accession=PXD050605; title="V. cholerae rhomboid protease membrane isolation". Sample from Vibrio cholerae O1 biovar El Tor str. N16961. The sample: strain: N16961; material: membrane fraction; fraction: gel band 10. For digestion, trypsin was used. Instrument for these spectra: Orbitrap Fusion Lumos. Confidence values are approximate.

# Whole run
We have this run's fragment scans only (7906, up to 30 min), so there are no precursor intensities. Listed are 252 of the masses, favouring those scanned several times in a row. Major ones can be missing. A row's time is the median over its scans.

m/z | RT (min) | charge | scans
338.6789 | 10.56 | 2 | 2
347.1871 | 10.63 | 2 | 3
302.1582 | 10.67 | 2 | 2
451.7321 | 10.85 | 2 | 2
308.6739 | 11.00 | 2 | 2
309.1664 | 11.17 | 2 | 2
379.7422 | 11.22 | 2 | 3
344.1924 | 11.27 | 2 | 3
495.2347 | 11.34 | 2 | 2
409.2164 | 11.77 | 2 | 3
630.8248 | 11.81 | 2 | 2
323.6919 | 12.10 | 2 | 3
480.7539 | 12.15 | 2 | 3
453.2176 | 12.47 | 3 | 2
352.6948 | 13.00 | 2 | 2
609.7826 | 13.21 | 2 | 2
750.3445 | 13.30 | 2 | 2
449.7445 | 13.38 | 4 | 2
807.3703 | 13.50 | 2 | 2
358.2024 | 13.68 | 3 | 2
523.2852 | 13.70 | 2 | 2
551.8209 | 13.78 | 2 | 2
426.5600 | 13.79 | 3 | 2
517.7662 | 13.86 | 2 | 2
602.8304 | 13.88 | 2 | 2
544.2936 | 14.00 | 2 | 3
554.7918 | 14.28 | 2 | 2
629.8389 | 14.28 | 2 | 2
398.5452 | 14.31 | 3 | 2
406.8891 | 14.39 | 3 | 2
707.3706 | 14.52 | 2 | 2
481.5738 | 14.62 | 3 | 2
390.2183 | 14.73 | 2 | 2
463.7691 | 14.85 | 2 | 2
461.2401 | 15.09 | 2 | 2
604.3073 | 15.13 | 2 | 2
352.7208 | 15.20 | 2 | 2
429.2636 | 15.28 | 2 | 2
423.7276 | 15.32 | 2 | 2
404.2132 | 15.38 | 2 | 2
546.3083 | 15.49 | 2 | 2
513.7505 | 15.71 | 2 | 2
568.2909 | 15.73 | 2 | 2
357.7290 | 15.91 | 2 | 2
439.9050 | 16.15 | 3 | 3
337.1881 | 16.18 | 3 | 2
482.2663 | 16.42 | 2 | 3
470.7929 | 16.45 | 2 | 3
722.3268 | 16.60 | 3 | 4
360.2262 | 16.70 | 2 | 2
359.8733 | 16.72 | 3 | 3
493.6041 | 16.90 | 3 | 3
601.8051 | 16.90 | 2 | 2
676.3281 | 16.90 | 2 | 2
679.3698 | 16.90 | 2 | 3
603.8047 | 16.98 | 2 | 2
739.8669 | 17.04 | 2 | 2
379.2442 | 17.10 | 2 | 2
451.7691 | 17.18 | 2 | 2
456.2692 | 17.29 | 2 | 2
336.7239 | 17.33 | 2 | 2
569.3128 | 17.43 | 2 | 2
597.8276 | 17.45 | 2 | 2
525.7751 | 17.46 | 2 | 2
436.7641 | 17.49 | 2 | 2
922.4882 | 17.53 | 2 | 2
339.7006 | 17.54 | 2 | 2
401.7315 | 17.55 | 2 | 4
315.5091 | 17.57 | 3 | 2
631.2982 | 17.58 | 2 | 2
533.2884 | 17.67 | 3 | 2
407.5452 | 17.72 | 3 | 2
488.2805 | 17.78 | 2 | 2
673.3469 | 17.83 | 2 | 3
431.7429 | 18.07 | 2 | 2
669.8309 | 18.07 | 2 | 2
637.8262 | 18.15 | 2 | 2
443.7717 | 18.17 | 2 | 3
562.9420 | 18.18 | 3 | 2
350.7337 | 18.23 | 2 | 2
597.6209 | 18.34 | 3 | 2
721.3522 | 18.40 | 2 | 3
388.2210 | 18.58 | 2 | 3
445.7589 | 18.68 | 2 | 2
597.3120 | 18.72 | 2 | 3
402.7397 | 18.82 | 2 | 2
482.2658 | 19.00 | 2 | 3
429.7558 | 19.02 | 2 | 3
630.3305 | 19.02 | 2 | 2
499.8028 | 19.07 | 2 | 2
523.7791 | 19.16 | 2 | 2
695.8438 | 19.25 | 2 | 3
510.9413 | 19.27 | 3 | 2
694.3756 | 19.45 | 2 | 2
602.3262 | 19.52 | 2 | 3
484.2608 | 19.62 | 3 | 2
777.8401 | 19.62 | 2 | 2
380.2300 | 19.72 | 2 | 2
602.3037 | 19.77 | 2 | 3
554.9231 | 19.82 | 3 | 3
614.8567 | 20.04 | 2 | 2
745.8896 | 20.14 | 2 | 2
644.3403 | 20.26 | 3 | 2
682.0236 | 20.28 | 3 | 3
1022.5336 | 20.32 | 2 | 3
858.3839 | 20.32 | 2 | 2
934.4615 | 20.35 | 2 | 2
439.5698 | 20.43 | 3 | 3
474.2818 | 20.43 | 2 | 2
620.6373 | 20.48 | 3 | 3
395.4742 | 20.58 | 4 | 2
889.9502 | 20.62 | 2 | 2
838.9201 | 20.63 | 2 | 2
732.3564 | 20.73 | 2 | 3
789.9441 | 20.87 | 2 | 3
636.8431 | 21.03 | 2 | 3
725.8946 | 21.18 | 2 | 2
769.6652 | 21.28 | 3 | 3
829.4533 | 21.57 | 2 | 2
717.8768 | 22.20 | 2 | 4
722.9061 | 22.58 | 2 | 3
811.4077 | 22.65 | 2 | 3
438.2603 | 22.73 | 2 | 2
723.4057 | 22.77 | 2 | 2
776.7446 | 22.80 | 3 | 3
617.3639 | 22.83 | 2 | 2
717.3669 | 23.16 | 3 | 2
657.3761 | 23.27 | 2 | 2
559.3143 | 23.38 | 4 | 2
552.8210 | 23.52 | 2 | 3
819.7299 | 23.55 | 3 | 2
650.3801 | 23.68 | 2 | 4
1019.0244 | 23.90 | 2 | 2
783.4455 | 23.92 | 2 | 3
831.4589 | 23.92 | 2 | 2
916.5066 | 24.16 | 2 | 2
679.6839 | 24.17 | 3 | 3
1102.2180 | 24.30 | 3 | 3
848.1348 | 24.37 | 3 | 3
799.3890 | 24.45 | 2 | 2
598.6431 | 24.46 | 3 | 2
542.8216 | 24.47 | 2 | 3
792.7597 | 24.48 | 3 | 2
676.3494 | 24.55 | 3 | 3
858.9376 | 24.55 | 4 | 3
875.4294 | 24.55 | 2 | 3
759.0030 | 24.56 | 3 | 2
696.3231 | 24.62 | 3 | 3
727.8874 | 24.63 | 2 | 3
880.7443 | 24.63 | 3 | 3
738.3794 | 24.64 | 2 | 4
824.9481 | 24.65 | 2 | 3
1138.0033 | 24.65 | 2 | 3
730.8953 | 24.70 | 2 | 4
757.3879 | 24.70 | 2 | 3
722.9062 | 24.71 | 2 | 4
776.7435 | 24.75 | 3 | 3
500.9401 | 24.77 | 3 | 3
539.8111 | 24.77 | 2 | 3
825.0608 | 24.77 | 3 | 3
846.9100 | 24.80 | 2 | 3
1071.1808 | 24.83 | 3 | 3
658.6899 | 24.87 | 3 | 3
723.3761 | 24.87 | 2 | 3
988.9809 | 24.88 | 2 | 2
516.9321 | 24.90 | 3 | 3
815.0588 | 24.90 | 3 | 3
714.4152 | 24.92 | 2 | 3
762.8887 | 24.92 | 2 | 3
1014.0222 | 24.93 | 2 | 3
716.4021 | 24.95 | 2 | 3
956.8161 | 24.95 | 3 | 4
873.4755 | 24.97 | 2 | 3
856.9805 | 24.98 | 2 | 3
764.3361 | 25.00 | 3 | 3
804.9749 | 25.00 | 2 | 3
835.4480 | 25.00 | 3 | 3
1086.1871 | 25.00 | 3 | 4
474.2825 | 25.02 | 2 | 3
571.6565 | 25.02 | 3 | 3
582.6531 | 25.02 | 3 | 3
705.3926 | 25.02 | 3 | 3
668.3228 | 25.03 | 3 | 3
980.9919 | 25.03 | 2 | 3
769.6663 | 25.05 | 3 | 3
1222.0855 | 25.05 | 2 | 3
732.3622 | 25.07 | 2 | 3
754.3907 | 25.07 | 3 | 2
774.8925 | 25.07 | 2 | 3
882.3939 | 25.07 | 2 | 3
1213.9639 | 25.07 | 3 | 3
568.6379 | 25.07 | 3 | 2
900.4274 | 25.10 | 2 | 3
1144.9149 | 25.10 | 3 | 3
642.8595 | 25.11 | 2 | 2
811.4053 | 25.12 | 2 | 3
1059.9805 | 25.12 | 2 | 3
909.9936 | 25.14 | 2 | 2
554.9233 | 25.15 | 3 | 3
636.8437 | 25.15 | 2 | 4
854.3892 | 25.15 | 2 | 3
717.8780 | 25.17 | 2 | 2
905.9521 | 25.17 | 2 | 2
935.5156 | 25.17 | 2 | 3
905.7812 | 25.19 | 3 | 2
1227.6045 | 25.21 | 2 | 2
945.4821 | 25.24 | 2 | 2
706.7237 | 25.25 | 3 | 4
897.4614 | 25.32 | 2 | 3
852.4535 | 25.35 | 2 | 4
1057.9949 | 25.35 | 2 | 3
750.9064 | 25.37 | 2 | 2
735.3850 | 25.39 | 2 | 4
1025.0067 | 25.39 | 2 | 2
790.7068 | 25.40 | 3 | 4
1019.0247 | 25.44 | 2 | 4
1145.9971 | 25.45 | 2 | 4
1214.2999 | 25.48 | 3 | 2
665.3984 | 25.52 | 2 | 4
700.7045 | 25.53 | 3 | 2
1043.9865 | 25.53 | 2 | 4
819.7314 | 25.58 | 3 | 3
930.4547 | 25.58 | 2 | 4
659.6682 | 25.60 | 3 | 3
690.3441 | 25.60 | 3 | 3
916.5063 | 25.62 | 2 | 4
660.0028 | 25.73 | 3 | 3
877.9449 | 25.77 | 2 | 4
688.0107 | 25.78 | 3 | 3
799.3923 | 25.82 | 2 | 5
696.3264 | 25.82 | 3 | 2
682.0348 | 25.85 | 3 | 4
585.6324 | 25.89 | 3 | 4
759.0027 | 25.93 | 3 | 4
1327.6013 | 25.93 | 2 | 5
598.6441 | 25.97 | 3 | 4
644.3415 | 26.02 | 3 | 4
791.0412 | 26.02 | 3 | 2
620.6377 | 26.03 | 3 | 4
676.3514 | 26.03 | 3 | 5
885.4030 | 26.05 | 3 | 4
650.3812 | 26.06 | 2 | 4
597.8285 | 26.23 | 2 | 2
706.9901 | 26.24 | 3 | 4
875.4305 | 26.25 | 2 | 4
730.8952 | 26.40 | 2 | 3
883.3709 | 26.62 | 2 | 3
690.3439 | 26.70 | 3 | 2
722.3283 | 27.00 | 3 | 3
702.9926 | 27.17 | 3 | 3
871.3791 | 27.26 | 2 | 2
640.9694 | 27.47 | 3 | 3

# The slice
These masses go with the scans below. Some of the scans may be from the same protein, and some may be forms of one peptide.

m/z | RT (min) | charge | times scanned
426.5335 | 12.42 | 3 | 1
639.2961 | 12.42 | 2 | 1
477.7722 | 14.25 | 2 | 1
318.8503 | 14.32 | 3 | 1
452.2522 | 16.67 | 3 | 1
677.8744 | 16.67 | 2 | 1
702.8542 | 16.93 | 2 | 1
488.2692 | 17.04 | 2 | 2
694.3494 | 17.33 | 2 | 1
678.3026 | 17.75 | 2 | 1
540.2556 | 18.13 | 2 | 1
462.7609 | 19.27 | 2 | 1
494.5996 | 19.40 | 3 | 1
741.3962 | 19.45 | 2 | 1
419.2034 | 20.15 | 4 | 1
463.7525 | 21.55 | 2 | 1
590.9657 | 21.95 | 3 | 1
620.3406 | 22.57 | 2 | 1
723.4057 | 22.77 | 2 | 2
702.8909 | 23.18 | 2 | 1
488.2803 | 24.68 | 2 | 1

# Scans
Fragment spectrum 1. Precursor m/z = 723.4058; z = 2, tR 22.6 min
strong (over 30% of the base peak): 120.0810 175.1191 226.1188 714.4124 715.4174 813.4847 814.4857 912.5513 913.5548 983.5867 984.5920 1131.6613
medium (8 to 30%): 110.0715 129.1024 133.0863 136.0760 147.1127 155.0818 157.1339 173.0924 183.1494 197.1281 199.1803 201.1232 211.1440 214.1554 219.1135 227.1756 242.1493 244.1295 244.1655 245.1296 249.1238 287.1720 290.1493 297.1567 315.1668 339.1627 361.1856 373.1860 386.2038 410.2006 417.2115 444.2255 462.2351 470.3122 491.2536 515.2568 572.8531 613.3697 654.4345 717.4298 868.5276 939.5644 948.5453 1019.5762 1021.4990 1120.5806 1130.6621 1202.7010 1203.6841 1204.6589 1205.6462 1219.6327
Top candidate: no confident match

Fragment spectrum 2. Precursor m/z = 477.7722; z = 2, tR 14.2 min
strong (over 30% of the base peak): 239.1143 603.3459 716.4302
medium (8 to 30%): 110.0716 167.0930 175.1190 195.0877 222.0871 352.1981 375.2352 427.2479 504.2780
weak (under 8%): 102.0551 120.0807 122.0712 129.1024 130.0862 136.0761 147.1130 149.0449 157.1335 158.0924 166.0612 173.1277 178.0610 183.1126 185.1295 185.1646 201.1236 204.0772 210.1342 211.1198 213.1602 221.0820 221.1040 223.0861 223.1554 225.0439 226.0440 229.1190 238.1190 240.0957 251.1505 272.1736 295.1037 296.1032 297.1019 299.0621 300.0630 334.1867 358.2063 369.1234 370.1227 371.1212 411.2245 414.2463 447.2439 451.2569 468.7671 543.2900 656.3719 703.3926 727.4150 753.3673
Top candidate: THLVESIR
Match probability: 99%
Lower-ranked matches: nothing close
Protein: CDP-diacylglycerol--serine O-phosphatidyltransferase (VC_0315, Q9KV43)
Fragment annotation:
175.1190: y1
375.2352: y3
504.2780: y4
603.3459: y5
716.4302: y6
427.2479: y7++
239.1143: b2
352.1981: b3
158.0924: y1-NH3
358.2063: y3-NH3
221.1040: b2-H2O
334.1867: b3-H2O
211.1198: a2
468.7671: prec-H2O++
173.1277: int SI-CO
183.1126: int SI-H2O
185.1646: int LV-CO
201.1236: int SI
213.1602: int LV
223.1554: int HL-CO
251.1505: int HL
102.0551: immonium E
110.0716: immonium H
Another precursor seems to contribute: EVAIEAAPR (2+, m/z 478.26): b2 229.1190, y2 272.1736, y4 414.2463, y5 543.2900, y6 656.3719, y7 727.4150

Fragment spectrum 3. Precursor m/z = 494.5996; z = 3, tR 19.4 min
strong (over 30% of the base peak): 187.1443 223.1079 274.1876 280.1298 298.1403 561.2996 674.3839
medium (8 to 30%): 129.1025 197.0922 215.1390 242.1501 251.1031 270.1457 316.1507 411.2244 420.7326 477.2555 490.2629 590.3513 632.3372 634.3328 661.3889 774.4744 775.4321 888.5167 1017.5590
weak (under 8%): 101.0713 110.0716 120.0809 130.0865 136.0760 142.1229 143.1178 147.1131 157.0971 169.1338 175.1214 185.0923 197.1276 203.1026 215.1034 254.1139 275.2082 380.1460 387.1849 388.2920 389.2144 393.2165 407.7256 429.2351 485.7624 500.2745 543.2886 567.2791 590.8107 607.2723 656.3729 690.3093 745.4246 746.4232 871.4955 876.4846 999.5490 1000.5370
Top candidate: TISYENLASDIKK
Match probability: 99%
Lower-ranked matches: nothing close
Protein: RfbL protein (VC_0249, H9L4Q1)
Fragment annotation:
147.1131: y1
275.2082: y2
388.2920: y3
590.3513: y5
661.3889: y6
774.4744: y7
888.5167: y8
1017.5590: y9
590.8107: y10++
634.3328: y11++
215.1390: b2
129.1025: y1-H2O
130.0865: y1-NH3
871.4955: y8-NH3
999.5490: y9-H2O
1000.5370: y9-NH3
500.2745: y9-H2O++
197.1276: b2-H2O
690.3093: b6-H2O
187.1443: a2
298.1403: int SDI-H2O
316.1507: int SDI
380.1460: int SYE
387.1849: int LASD
136.0760: immonium Y

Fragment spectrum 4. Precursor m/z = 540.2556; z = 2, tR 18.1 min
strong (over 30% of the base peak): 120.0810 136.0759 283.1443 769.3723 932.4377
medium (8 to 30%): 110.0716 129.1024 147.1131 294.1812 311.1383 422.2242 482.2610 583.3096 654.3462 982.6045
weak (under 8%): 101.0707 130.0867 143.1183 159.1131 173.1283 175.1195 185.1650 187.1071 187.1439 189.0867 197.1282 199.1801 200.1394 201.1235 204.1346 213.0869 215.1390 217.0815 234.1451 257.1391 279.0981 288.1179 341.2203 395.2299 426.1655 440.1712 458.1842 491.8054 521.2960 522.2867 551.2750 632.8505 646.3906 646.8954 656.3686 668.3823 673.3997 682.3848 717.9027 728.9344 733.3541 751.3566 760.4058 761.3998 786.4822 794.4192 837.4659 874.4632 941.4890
Top candidate: FYDATSTFK
Match probability: 99%
Lower-ranked matches: nothing close
Protein: Ribonucleoside-diphosphate reductase (VC_1256, Q9KSK0)
Fragment annotation:
147.1131: y1
294.1812: y2
395.2299: y3
482.2610: y4
583.3096: y5
654.3462: y6
769.3723: y7
932.4377: y8
311.1383: b2
426.1655: b3
129.1024: y1-H2O
130.0867: y1-NH3
751.3566: y7-H2O
283.1443: a2
189.0867: int TS
279.0981: int YD
288.1179: int DAT
120.0810: immonium F
136.0759: immonium Y

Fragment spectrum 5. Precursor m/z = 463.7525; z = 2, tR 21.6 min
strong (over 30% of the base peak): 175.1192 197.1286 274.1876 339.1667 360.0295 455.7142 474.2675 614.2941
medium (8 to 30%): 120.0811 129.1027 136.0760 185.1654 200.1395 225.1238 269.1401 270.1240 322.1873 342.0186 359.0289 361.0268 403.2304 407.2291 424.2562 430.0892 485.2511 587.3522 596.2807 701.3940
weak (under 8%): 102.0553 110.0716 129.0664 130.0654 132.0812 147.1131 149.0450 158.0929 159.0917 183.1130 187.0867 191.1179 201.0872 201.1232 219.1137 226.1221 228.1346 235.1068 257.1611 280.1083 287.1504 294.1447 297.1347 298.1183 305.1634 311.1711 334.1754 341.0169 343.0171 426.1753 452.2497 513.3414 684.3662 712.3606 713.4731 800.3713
Top candidate: no peptide assigned

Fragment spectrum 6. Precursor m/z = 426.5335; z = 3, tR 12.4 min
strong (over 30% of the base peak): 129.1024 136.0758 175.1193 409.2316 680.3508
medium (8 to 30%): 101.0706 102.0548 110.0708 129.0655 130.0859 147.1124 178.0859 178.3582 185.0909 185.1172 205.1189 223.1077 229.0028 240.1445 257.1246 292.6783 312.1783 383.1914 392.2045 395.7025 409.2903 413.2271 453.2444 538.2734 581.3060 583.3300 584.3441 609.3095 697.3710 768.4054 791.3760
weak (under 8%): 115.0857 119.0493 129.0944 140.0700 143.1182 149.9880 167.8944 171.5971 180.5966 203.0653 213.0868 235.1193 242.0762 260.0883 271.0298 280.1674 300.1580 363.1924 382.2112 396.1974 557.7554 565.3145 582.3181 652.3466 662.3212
Top candidate: YSDGSANGLTHR
Match probability: 99%
Lower-ranked matches: nothing close
Protein: Ribonucleoside-diphosphate reductase (VC_1256, Q9KSK0)
Fragment annotation:
175.1193: y1
312.1783: y2
413.2271: y3
583.3300: y5
697.3710: y6
768.4054: y7
557.7554: y11++
396.1974: y3-NH3
565.3145: y5-H2O
680.3508: y6-NH3
223.1077: a2
242.0762: int SDG-H2O
260.0883: int SDG
110.0708: immonium H
136.0758: immonium Y

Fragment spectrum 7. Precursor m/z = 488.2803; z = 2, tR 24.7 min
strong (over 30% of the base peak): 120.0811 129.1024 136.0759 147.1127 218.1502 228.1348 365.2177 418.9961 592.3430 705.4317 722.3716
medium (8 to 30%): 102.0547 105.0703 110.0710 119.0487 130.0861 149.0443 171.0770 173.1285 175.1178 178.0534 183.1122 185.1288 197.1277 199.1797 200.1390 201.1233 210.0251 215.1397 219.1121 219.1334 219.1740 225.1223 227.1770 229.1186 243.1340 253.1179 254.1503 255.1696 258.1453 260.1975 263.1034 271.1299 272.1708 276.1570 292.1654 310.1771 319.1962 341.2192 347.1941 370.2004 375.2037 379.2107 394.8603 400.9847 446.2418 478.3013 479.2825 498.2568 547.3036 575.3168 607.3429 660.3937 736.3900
Top candidate: no reliable match

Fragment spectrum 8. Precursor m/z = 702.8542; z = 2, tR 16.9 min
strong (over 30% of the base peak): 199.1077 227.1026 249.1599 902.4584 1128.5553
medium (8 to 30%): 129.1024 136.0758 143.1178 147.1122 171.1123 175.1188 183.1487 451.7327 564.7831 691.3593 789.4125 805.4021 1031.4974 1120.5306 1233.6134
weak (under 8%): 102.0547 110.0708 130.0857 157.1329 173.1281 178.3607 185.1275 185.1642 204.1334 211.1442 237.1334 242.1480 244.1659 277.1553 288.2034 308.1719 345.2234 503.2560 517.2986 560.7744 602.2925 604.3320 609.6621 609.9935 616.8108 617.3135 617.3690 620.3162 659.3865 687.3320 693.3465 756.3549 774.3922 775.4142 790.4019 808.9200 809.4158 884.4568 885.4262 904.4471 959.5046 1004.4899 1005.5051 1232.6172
Top candidate: YLPEPNSSGLAEK
Match probability: 99%
Lower-ranked matches: nothing close
Protein: ATP-dependent DNA helicase YoaA (VC_1990, Q9KQK8)
Fragment annotation:
147.1122: y1
517.2986: y5
604.3320: y6
691.3593: y7
805.4021: y8
902.4584: y9
451.7327: y9++
1031.4974: y10
1128.5553: y11
564.7831: y11++
277.1553: b2
503.2560: b4
129.1024: y1-H2O
130.0857: y1-NH3
884.4568: y9-H2O
885.4262: y9-NH3
249.1599: a2
143.1178: int GL-CO
157.1329: int LA-CO
171.1123: int GL
183.1487: int LP-CO
185.1275: int LA
199.1077: int PE-CO
211.1442: int LP
227.1026: int PE
242.1480: int GLA
102.0547: immonium E
136.0758: immonium Y

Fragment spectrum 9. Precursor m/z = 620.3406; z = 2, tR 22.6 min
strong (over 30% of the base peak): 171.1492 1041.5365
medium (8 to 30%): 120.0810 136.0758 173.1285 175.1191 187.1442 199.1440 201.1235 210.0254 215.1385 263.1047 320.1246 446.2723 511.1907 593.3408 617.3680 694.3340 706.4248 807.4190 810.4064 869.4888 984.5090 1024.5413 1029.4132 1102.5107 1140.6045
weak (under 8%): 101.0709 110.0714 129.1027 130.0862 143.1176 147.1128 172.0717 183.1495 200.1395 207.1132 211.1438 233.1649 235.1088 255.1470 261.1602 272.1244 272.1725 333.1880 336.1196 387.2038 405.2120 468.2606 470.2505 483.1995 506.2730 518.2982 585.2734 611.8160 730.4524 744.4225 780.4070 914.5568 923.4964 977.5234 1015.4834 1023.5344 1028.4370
Top candidate: VVGDYLFLTGR
Match probability: 99%
Lower-ranked matches: nothing close
Protein: RfbL protein (VC_0249, H9L4Q1)
Fragment annotation:
175.1191: y1
333.1880: y3
446.2723: y4
593.3408: y5
706.4248: y6
869.4888: y7
984.5090: y8
1041.5365: y9
1140.6045: y10
199.1440: b2
1023.5344: y9-H2O
171.1492: a2
187.1442: int LT-CO
215.1385: int LT
233.1649: int LF-CO
261.1602: int LF
272.1244: int VGD
336.1196: int GDY
120.0810: immonium F
136.0758: immonium Y

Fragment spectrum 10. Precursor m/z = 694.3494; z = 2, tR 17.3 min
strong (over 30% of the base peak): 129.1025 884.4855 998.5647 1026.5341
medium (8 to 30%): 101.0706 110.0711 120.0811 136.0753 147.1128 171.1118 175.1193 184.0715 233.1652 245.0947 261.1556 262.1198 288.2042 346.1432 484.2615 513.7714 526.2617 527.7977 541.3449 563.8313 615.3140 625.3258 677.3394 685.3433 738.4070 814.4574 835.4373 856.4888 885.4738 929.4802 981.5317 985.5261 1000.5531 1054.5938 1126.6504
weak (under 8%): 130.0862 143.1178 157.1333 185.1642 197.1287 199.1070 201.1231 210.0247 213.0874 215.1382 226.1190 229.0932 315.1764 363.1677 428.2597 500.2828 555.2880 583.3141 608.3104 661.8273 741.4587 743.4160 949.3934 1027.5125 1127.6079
Top candidate: ASPM[+15.9949]TPEQIEIR
Match probability: 90%
Lower-ranked matches: nothing close
Protein: Transposase OrfAB, subunit A (VC_1477, Q9KS05)
Fragment annotation:
175.1193: y1
288.2042: y2
884.4855: y7
985.5261: y8
615.3140: y10++
484.2615: y8-H2O++
583.3141: y10-CH4SO++
685.3433: prec-H2O++
101.0706: immonium Q

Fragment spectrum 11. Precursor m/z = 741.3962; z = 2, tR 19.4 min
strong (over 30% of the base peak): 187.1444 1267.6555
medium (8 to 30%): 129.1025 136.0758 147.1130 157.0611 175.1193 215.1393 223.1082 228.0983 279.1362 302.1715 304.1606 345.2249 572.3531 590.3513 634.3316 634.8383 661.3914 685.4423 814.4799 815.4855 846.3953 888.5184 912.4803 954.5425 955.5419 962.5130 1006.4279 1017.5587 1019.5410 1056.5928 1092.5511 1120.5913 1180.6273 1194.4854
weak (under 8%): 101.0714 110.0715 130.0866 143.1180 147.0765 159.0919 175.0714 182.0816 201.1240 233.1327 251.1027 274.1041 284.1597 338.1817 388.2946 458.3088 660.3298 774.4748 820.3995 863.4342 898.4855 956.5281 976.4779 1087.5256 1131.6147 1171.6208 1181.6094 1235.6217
The same neutral mass as scan 3, in a different charge state and at about the same time. Shared peaks include scan 3's y1, y3, y5, y6, y7, y8, y9 and y11++.
Top candidate: TISYENLASDIKK
Match probability: 99%
Lower-ranked matches: nothing close
Protein: RfbL protein (VC_0249, H9L4Q1)
Fragment annotation:
147.1130: y1
388.2946: y3
590.3513: y5
661.3914: y6
774.4748: y7
888.5184: y8
1017.5587: y9
1180.6273: y10
1267.6555: y11
634.3316: y11++
215.1393: b2
302.1715: b3
129.1025: y1-H2O
130.0866: y1-NH3
284.1597: b3-H2O
187.1444: a2
201.1240: int IS
223.1082: int SY-CO
251.1027: int SY
274.1041: int ASD
136.0758: immonium Y
634.8383: y11++ isotope
Another precursor seems to contribute: SSADTGM[+15.9949]ELNIGIR (2+, m/z 740.36): b2 175.0714, y1 175.1193, y3 345.2249, y4 458.3088, y5 572.3531, y7 814.4799

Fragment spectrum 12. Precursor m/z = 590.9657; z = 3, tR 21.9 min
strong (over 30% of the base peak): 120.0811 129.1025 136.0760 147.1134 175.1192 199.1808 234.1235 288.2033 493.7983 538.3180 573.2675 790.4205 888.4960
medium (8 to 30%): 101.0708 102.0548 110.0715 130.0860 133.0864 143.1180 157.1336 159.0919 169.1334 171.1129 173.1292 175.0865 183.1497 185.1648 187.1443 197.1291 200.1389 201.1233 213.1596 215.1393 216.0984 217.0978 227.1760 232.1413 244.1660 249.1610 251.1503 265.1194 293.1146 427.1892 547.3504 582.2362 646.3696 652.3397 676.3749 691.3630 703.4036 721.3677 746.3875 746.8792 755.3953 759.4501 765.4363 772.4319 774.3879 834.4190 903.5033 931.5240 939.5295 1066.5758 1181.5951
Top candidate: NFQSLDYINEFRPK
Match probability: 99%
Lower-ranked matches: nothing close
Protein: GGDEF and EAL domain-containing protein (yhjK, A0A655Y9I9)
Fragment annotation:
147.1134: y1
244.1660: y2
676.3749: y5
790.4205: y6
903.5033: y7
1066.5758: y8
1181.5951: y9
691.3630: y11++
755.3953: y12++
129.1025: y1-H2O
130.0860: y1-NH3
746.3875: y12-H2O++
746.8792: y12-NH3++
573.2675: b5-NH3
234.1235: a2
101.0708: immonium Q
102.0548: immonium E
120.0811: immonium F
136.0760: immonium Y

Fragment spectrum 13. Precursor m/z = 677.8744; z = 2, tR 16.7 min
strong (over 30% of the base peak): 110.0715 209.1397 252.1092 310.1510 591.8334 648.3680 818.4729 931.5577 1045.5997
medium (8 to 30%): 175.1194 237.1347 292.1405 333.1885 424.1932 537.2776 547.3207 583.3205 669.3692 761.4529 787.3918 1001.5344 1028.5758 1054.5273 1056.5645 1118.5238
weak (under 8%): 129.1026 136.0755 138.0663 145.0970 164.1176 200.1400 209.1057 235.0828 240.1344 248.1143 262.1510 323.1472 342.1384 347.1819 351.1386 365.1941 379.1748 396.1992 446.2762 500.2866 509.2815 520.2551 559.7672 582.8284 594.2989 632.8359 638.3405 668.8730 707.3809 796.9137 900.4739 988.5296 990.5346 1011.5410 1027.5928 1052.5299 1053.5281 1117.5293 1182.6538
Top candidate: TAHNLGITTIASR
Match probability: 99%
Lower-ranked matches: nothing close
Protein: GGDEF and EAL domain-containing protein (yhjK, A0A655Y9I9)
Fragment annotation:
175.1194: y1
262.1510: y2
333.1885: y3
446.2762: y4
547.3207: y5
648.3680: y6
761.4529: y7
818.4729: y8
931.5577: y9
1045.5997: y10
1182.6538: y11
591.8334: y11++
310.1510: b3
424.1932: b4
537.2776: b5
594.2989: b6
707.3809: b7
1027.5928: y10-H2O
1028.5758: y10-NH3
582.8284: y11-H2O++
583.3205: y11-NH3++
292.1405: b3-H2O
520.2551: b5-NH3
145.0970: a2
396.1992: a4
509.2815: a5
668.8730: prec-H2O++
252.1092: int HN
323.1472: int AHN
365.1941: int HNL
110.0715: immonium H

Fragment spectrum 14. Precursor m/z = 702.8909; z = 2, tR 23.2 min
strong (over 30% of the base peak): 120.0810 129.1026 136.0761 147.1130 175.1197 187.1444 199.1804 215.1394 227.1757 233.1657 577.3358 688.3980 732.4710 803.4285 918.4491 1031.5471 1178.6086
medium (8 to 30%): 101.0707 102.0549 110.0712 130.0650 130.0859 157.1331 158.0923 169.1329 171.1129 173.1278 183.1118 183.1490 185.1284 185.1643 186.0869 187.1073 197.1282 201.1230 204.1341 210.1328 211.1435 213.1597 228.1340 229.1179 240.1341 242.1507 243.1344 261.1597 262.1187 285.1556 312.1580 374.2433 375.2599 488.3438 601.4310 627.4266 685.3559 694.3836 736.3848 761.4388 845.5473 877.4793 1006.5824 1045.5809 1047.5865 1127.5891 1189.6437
Top candidate: LIFLDDGTEILR
Match probability: 99%
Lower-ranked matches: nothing close
Protein: GGDEF and EAL domain-containing protein (yhjK, A0A655Y9I9)
Fragment annotation:
175.1197: y1
688.3980: y6
803.4285: y7
918.4491: y8
1031.5471: y9
1178.6086: y10
227.1757: b2
374.2433: b3
158.0923: y1-NH3
199.1804: a2
694.3836: prec-NH3++
102.0549: immonium E
120.0810: immonium F

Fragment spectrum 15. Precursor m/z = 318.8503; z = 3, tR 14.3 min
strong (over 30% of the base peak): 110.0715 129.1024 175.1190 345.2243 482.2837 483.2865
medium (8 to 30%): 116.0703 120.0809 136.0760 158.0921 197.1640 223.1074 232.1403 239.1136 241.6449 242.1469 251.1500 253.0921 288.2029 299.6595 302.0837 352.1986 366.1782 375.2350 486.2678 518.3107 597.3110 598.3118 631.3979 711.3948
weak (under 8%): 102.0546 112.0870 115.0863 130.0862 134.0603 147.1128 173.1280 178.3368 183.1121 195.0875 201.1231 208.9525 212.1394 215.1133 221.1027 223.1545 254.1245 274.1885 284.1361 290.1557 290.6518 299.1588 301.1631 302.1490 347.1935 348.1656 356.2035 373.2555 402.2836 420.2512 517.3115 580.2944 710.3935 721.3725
Same neutral mass as scan 2, at another charge and at about the same time. Shared peaks include that scan's b2, b3, y1 and y3.
Top candidate: THLVESIR
Match probability: 98%
Lower-ranked matches: nothing close
Protein: CDP-diacylglycerol--serine O-phosphatidyltransferase (VC_0315, Q9KV43)
Fragment annotation:
175.1190: y1
288.2029: y2
375.2350: y3
239.1136: b2
352.1986: b3
158.0921: y1-NH3
486.2678: y4-H2O
221.1027: b2-H2O
102.0546: immonium E
110.0715: immonium H
112.0870: immonium R-NH3
Another precursor seems to contribute: LKLDHLGR (3+, m/z 317.86): y2 232.1403, y3 345.2243, y4 482.2837, y5 597.3110, y6 710.3935

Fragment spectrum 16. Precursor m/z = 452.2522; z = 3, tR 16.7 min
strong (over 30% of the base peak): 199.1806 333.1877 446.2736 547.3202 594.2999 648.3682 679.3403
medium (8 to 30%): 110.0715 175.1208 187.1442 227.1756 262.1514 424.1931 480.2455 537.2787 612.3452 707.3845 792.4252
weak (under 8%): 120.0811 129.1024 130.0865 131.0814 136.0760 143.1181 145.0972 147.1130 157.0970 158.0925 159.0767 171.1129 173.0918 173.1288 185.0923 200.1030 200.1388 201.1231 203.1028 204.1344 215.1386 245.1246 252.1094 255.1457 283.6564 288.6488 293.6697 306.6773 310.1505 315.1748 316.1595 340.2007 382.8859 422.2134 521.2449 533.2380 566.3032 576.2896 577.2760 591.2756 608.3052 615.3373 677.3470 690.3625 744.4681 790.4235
The same neutral mass as scan 13, in a different charge state and at about the same time. The peaks in common include that scan's b6, b7, y1, y2, y3, y4, y5 and y6.
Top candidate: TAHNLGITTIASR
Match probability: 99%
Lower-ranked matches: nothing close
Protein: GGDEF and EAL domain-containing protein (yhjK, A0A655Y9I9)
Fragment annotation:
175.1208: y1
262.1514: y2
333.1877: y3
446.2736: y4
547.3202: y5
648.3682: y6
173.0918: b2
310.1505: b3
424.1931: b4
537.2787: b5
594.2999: b6
707.3845: b7
158.0925: y1-NH3
245.1246: y2-NH3
315.1748: y3-H2O
316.1595: y3-NH3
576.2896: b6-H2O
577.2760: b6-NH3
288.6488: b6-H2O++
690.3625: b7-NH3
790.4235: b8-H2O
145.0972: a2
566.3032: a6
131.0814: int AS-CO
143.1181: int LG-CO
159.0767: int AS
171.1129: int LG
185.0923: int TT-H2O
187.1442: int IT-CO
203.1028: int TT
215.1386: int IT
252.1094: int HN
422.2134: int HNLG
110.0715: immonium H

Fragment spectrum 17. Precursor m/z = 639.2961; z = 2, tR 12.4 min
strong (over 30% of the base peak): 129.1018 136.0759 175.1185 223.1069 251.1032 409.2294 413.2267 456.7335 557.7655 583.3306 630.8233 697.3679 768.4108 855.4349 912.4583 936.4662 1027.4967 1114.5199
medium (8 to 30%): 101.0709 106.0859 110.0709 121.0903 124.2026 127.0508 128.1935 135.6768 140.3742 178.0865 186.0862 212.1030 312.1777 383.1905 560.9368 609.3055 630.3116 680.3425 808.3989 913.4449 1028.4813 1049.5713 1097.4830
The same neutral mass as scan 6, at another charge and at about the same time. Shared peaks include scan 6's y1, y2, y3, y5, y6, y7 and y11++.
Top candidate: YSDGSANGLTHR
Match probability: 99%
Lower-ranked matches: nothing close
Protein: Ribonucleoside-diphosphate reductase (VC_1256, Q9KSK0)
Fragment annotation:
175.1185: y1
312.1777: y2
413.2267: y3
583.3306: y5
697.3679: y6
768.4108: y7
855.4349: y8
912.4583: y9
456.7335: y9++
1027.4967: y10
1114.5199: y11
557.7655: y11++
251.1032: b2
680.3425: y6-NH3
1097.4830: y11-NH3
223.1069: a2
186.0862: int AN
110.0709: immonium H
136.0759: immonium Y

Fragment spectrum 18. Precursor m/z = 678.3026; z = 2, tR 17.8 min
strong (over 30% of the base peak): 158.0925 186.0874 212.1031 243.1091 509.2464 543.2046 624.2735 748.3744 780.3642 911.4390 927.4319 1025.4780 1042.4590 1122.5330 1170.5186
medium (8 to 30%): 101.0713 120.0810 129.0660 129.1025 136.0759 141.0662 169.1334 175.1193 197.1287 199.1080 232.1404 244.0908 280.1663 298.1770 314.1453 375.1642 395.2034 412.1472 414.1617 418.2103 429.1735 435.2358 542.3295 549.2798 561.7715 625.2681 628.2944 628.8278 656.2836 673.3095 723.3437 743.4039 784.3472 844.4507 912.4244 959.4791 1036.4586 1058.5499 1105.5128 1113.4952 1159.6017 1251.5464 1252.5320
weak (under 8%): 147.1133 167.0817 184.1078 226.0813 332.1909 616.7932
Top candidate: NAGADFGVDNYGR
Match probability: 99%
Lower-ranked matches: nothing close
Protein: GGDEF and EAL domain-containing protein (yhjK, A0A655Y9I9)
Fragment annotation:
175.1193: y1
232.1404: y2
395.2034: y3
509.2464: y4
624.2735: y5
723.3437: y6
780.3642: y7
927.4319: y8
1042.4590: y9
1113.4952: y10
1170.5186: y11
186.0874: b2
243.1091: b3
314.1453: b4
429.1735: b5
226.0813: b3-NH3
412.1472: b5-NH3
158.0925: a2
101.0713: int AG-CO
129.0660: int AG
244.0908: int GAD
120.0810: immonium F
136.0759: immonium Y

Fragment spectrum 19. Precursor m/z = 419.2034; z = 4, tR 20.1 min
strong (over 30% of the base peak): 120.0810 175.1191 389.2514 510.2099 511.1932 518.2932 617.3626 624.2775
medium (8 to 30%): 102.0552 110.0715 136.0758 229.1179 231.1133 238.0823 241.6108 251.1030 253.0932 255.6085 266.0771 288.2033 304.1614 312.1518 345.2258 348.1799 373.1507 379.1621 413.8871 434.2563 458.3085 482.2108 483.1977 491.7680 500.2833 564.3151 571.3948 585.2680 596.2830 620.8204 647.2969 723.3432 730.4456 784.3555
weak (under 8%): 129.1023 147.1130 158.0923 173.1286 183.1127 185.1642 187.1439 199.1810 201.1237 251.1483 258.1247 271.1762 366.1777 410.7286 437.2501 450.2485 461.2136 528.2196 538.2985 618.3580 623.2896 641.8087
Top candidate: LDYLFTHHLDDER
Match probability: 99%
Lower-ranked matches: nothing close
Protein: GGDEF and EAL domain-containing protein (yhjK, A0A655Y9I9)
Fragment annotation:
175.1191: y1
304.1614: y2
647.2969: y5
784.3555: y6
461.2136: y7++
585.2680: y9++
641.8087: y10++
723.3432: y11++
229.1179: b2
158.0923: y1-NH3
201.1237: a2
366.1777: int HLD
102.0552: immonium E
110.0715: immonium H
120.0810: immonium F
136.0758: immonium Y
Another precursor seems to contribute: QFDHLVETLR (3+, m/z 419.89): y2 288.2033, y3 389.2514, y4 518.2932, b4 528.2196, y5 617.3626, y6 730.4456

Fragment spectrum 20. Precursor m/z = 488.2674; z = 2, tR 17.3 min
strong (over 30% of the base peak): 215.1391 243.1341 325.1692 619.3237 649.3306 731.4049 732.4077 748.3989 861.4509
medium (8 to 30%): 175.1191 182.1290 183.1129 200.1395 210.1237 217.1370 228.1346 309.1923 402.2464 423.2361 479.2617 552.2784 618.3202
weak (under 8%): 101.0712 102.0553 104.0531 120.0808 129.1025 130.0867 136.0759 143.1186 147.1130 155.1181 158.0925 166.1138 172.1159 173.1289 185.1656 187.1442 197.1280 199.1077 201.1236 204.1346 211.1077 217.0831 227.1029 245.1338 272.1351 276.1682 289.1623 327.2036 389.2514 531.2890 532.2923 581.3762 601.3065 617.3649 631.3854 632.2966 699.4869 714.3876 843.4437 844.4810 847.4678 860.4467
Top candidate: QVVPEFTR
Match probability: 99%
Lower-ranked matches: nothing close
Protein: Ribonucleoside-diphosphate reductase (VC_1256, Q9KSK0)
Fragment annotation:
175.1191: y1
276.1682: y2
423.2361: y3
552.2784: y4
649.3306: y5
325.1692: y5++
748.3989: y6
847.4678: y7
228.1346: b2
327.2036: b3
158.0925: y1-NH3
210.1237: b2-H2O
211.1077: b2-NH3
309.1923: b3-H2O
101.0712: a1
200.1395: a2
479.2617: prec-H2O++
102.0553: immonium E
120.0808: immonium F
Another precursor seems to contribute: IEISELNR (2+, m/z 487.27): b2 243.1341, y2 289.1623, y3 402.2464, y4 531.2890, y5 618.3202, y6 731.4049, y7 860.4467

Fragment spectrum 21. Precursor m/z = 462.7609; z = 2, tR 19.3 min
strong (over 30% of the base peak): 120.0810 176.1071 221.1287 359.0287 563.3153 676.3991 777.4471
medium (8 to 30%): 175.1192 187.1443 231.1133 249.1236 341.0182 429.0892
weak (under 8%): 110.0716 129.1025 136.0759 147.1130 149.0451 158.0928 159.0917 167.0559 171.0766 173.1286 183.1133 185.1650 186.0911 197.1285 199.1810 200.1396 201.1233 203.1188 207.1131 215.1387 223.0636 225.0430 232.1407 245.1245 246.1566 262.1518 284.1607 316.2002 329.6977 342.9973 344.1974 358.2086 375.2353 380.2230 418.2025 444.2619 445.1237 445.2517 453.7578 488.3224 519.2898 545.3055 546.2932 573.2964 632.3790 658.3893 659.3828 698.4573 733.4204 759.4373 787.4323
Top candidate: FTLTSISR
Match probability: 99%
Lower-ranked matches: nothing close
Protein: GGDEF and EAL domain-containing protein (yhjK, A0A655Y9I9)
Fragment annotation:
175.1192: y1
262.1518: y2
375.2353: y3
563.3153: y5
676.3991: y6
777.4471: y7
249.1236: b2
158.0928: y1-NH3
245.1245: y2-NH3
358.2086: y3-NH3
444.2619: y4-H2O
545.3055: y5-H2O
546.2932: y5-NH3
658.3893: y6-H2O
329.6977: y6-H2O++
759.4373: y7-H2O
380.2230: y7-H2O++
231.1133: b2-H2O
344.1974: b3-H2O
221.1287: a2
453.7578: prec-H2O++
173.1286: int SI-CO
183.1133: int SI-H2O
187.1443: int TL-CO
197.1285: int TL-H2O
201.1233: int SI
215.1387: int TL
120.0810: immonium F

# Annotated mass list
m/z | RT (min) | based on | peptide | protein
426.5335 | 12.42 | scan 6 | YSDGSANGLTHR | Ribonucleoside-diphosphate reductase (Q9KSK0)
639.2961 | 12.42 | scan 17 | YSDGSANGLTHR | Ribonucleoside-diphosphate reductase (Q9KSK0)
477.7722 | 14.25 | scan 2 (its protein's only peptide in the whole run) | THLVESIR | CDP-diacylglycerol--serine O-phosphatidyltransferase (Q9KV43) (rests on one peptide)
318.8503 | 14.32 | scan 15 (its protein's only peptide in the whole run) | THLVESIR | CDP-diacylglycerol--serine O-phosphatidyltransferase (Q9KV43) (rests on one peptide)
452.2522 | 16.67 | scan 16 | TAHNLGITTIASR | yhjK
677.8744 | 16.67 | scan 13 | TAHNLGITTIASR | yhjK
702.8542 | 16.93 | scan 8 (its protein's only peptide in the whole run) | YLPEPNSSGLAEK | ATP-dependent DNA helicase YoaA (Q9KQK8) (rests on one peptide)
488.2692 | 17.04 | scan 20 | QVVPEFTR | Ribonucleoside-diphosphate reductase (Q9KSK0)
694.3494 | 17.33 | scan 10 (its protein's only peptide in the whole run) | ASPM[+15.9949]TPEQIEIR | Transposase OrfAB, subunit A (Q9KS05) (rests on one peptide)
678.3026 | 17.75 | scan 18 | NAGADFGVDNYGR | yhjK
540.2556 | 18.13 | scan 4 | FYDATSTFK | Ribonucleoside-diphosphate reductase (Q9KSK0)
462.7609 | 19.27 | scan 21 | FTLTSISR | yhjK
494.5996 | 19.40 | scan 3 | TISYENLASDIKK | RfbL protein (H9L4Q1)
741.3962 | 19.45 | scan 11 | TISYENLASDIKK | RfbL protein (H9L4Q1)
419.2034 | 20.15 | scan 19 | LDYLFTHHLDDER | yhjK
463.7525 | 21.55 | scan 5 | no label | -
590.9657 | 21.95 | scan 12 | NFQSLDYINEFRPK | yhjK
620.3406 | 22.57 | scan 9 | VVGDYLFLTGR | RfbL protein (H9L4Q1)
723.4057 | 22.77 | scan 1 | no label | -
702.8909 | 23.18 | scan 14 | LIFLDDGTEILR | yhjK
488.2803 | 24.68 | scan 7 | no label | -

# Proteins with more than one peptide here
- Scans 3, 9 and 11: 2 peptides of RfbL protein (VC_0249, H9L4Q1). These scans cover residues 26-38 and 359-369 of its 471 residues.
- Scans 4, 6, 17 and 20: 3 peptides of Ribonucleoside-diphosphate reductase (VC_1256, Q9KSK0). These scans cover residues 196-204, 531-542 and 654-661 of its 761 residues.
- Scans 12, 13, 14, 16, 18, 19 and 21: 6 peptides of GGDEF and EAL domain-containing protein (yhjK, A0A655Y9I9). These scans cover residues 93-104, 556-582, 586-598 and 601-621 of its 646 residues.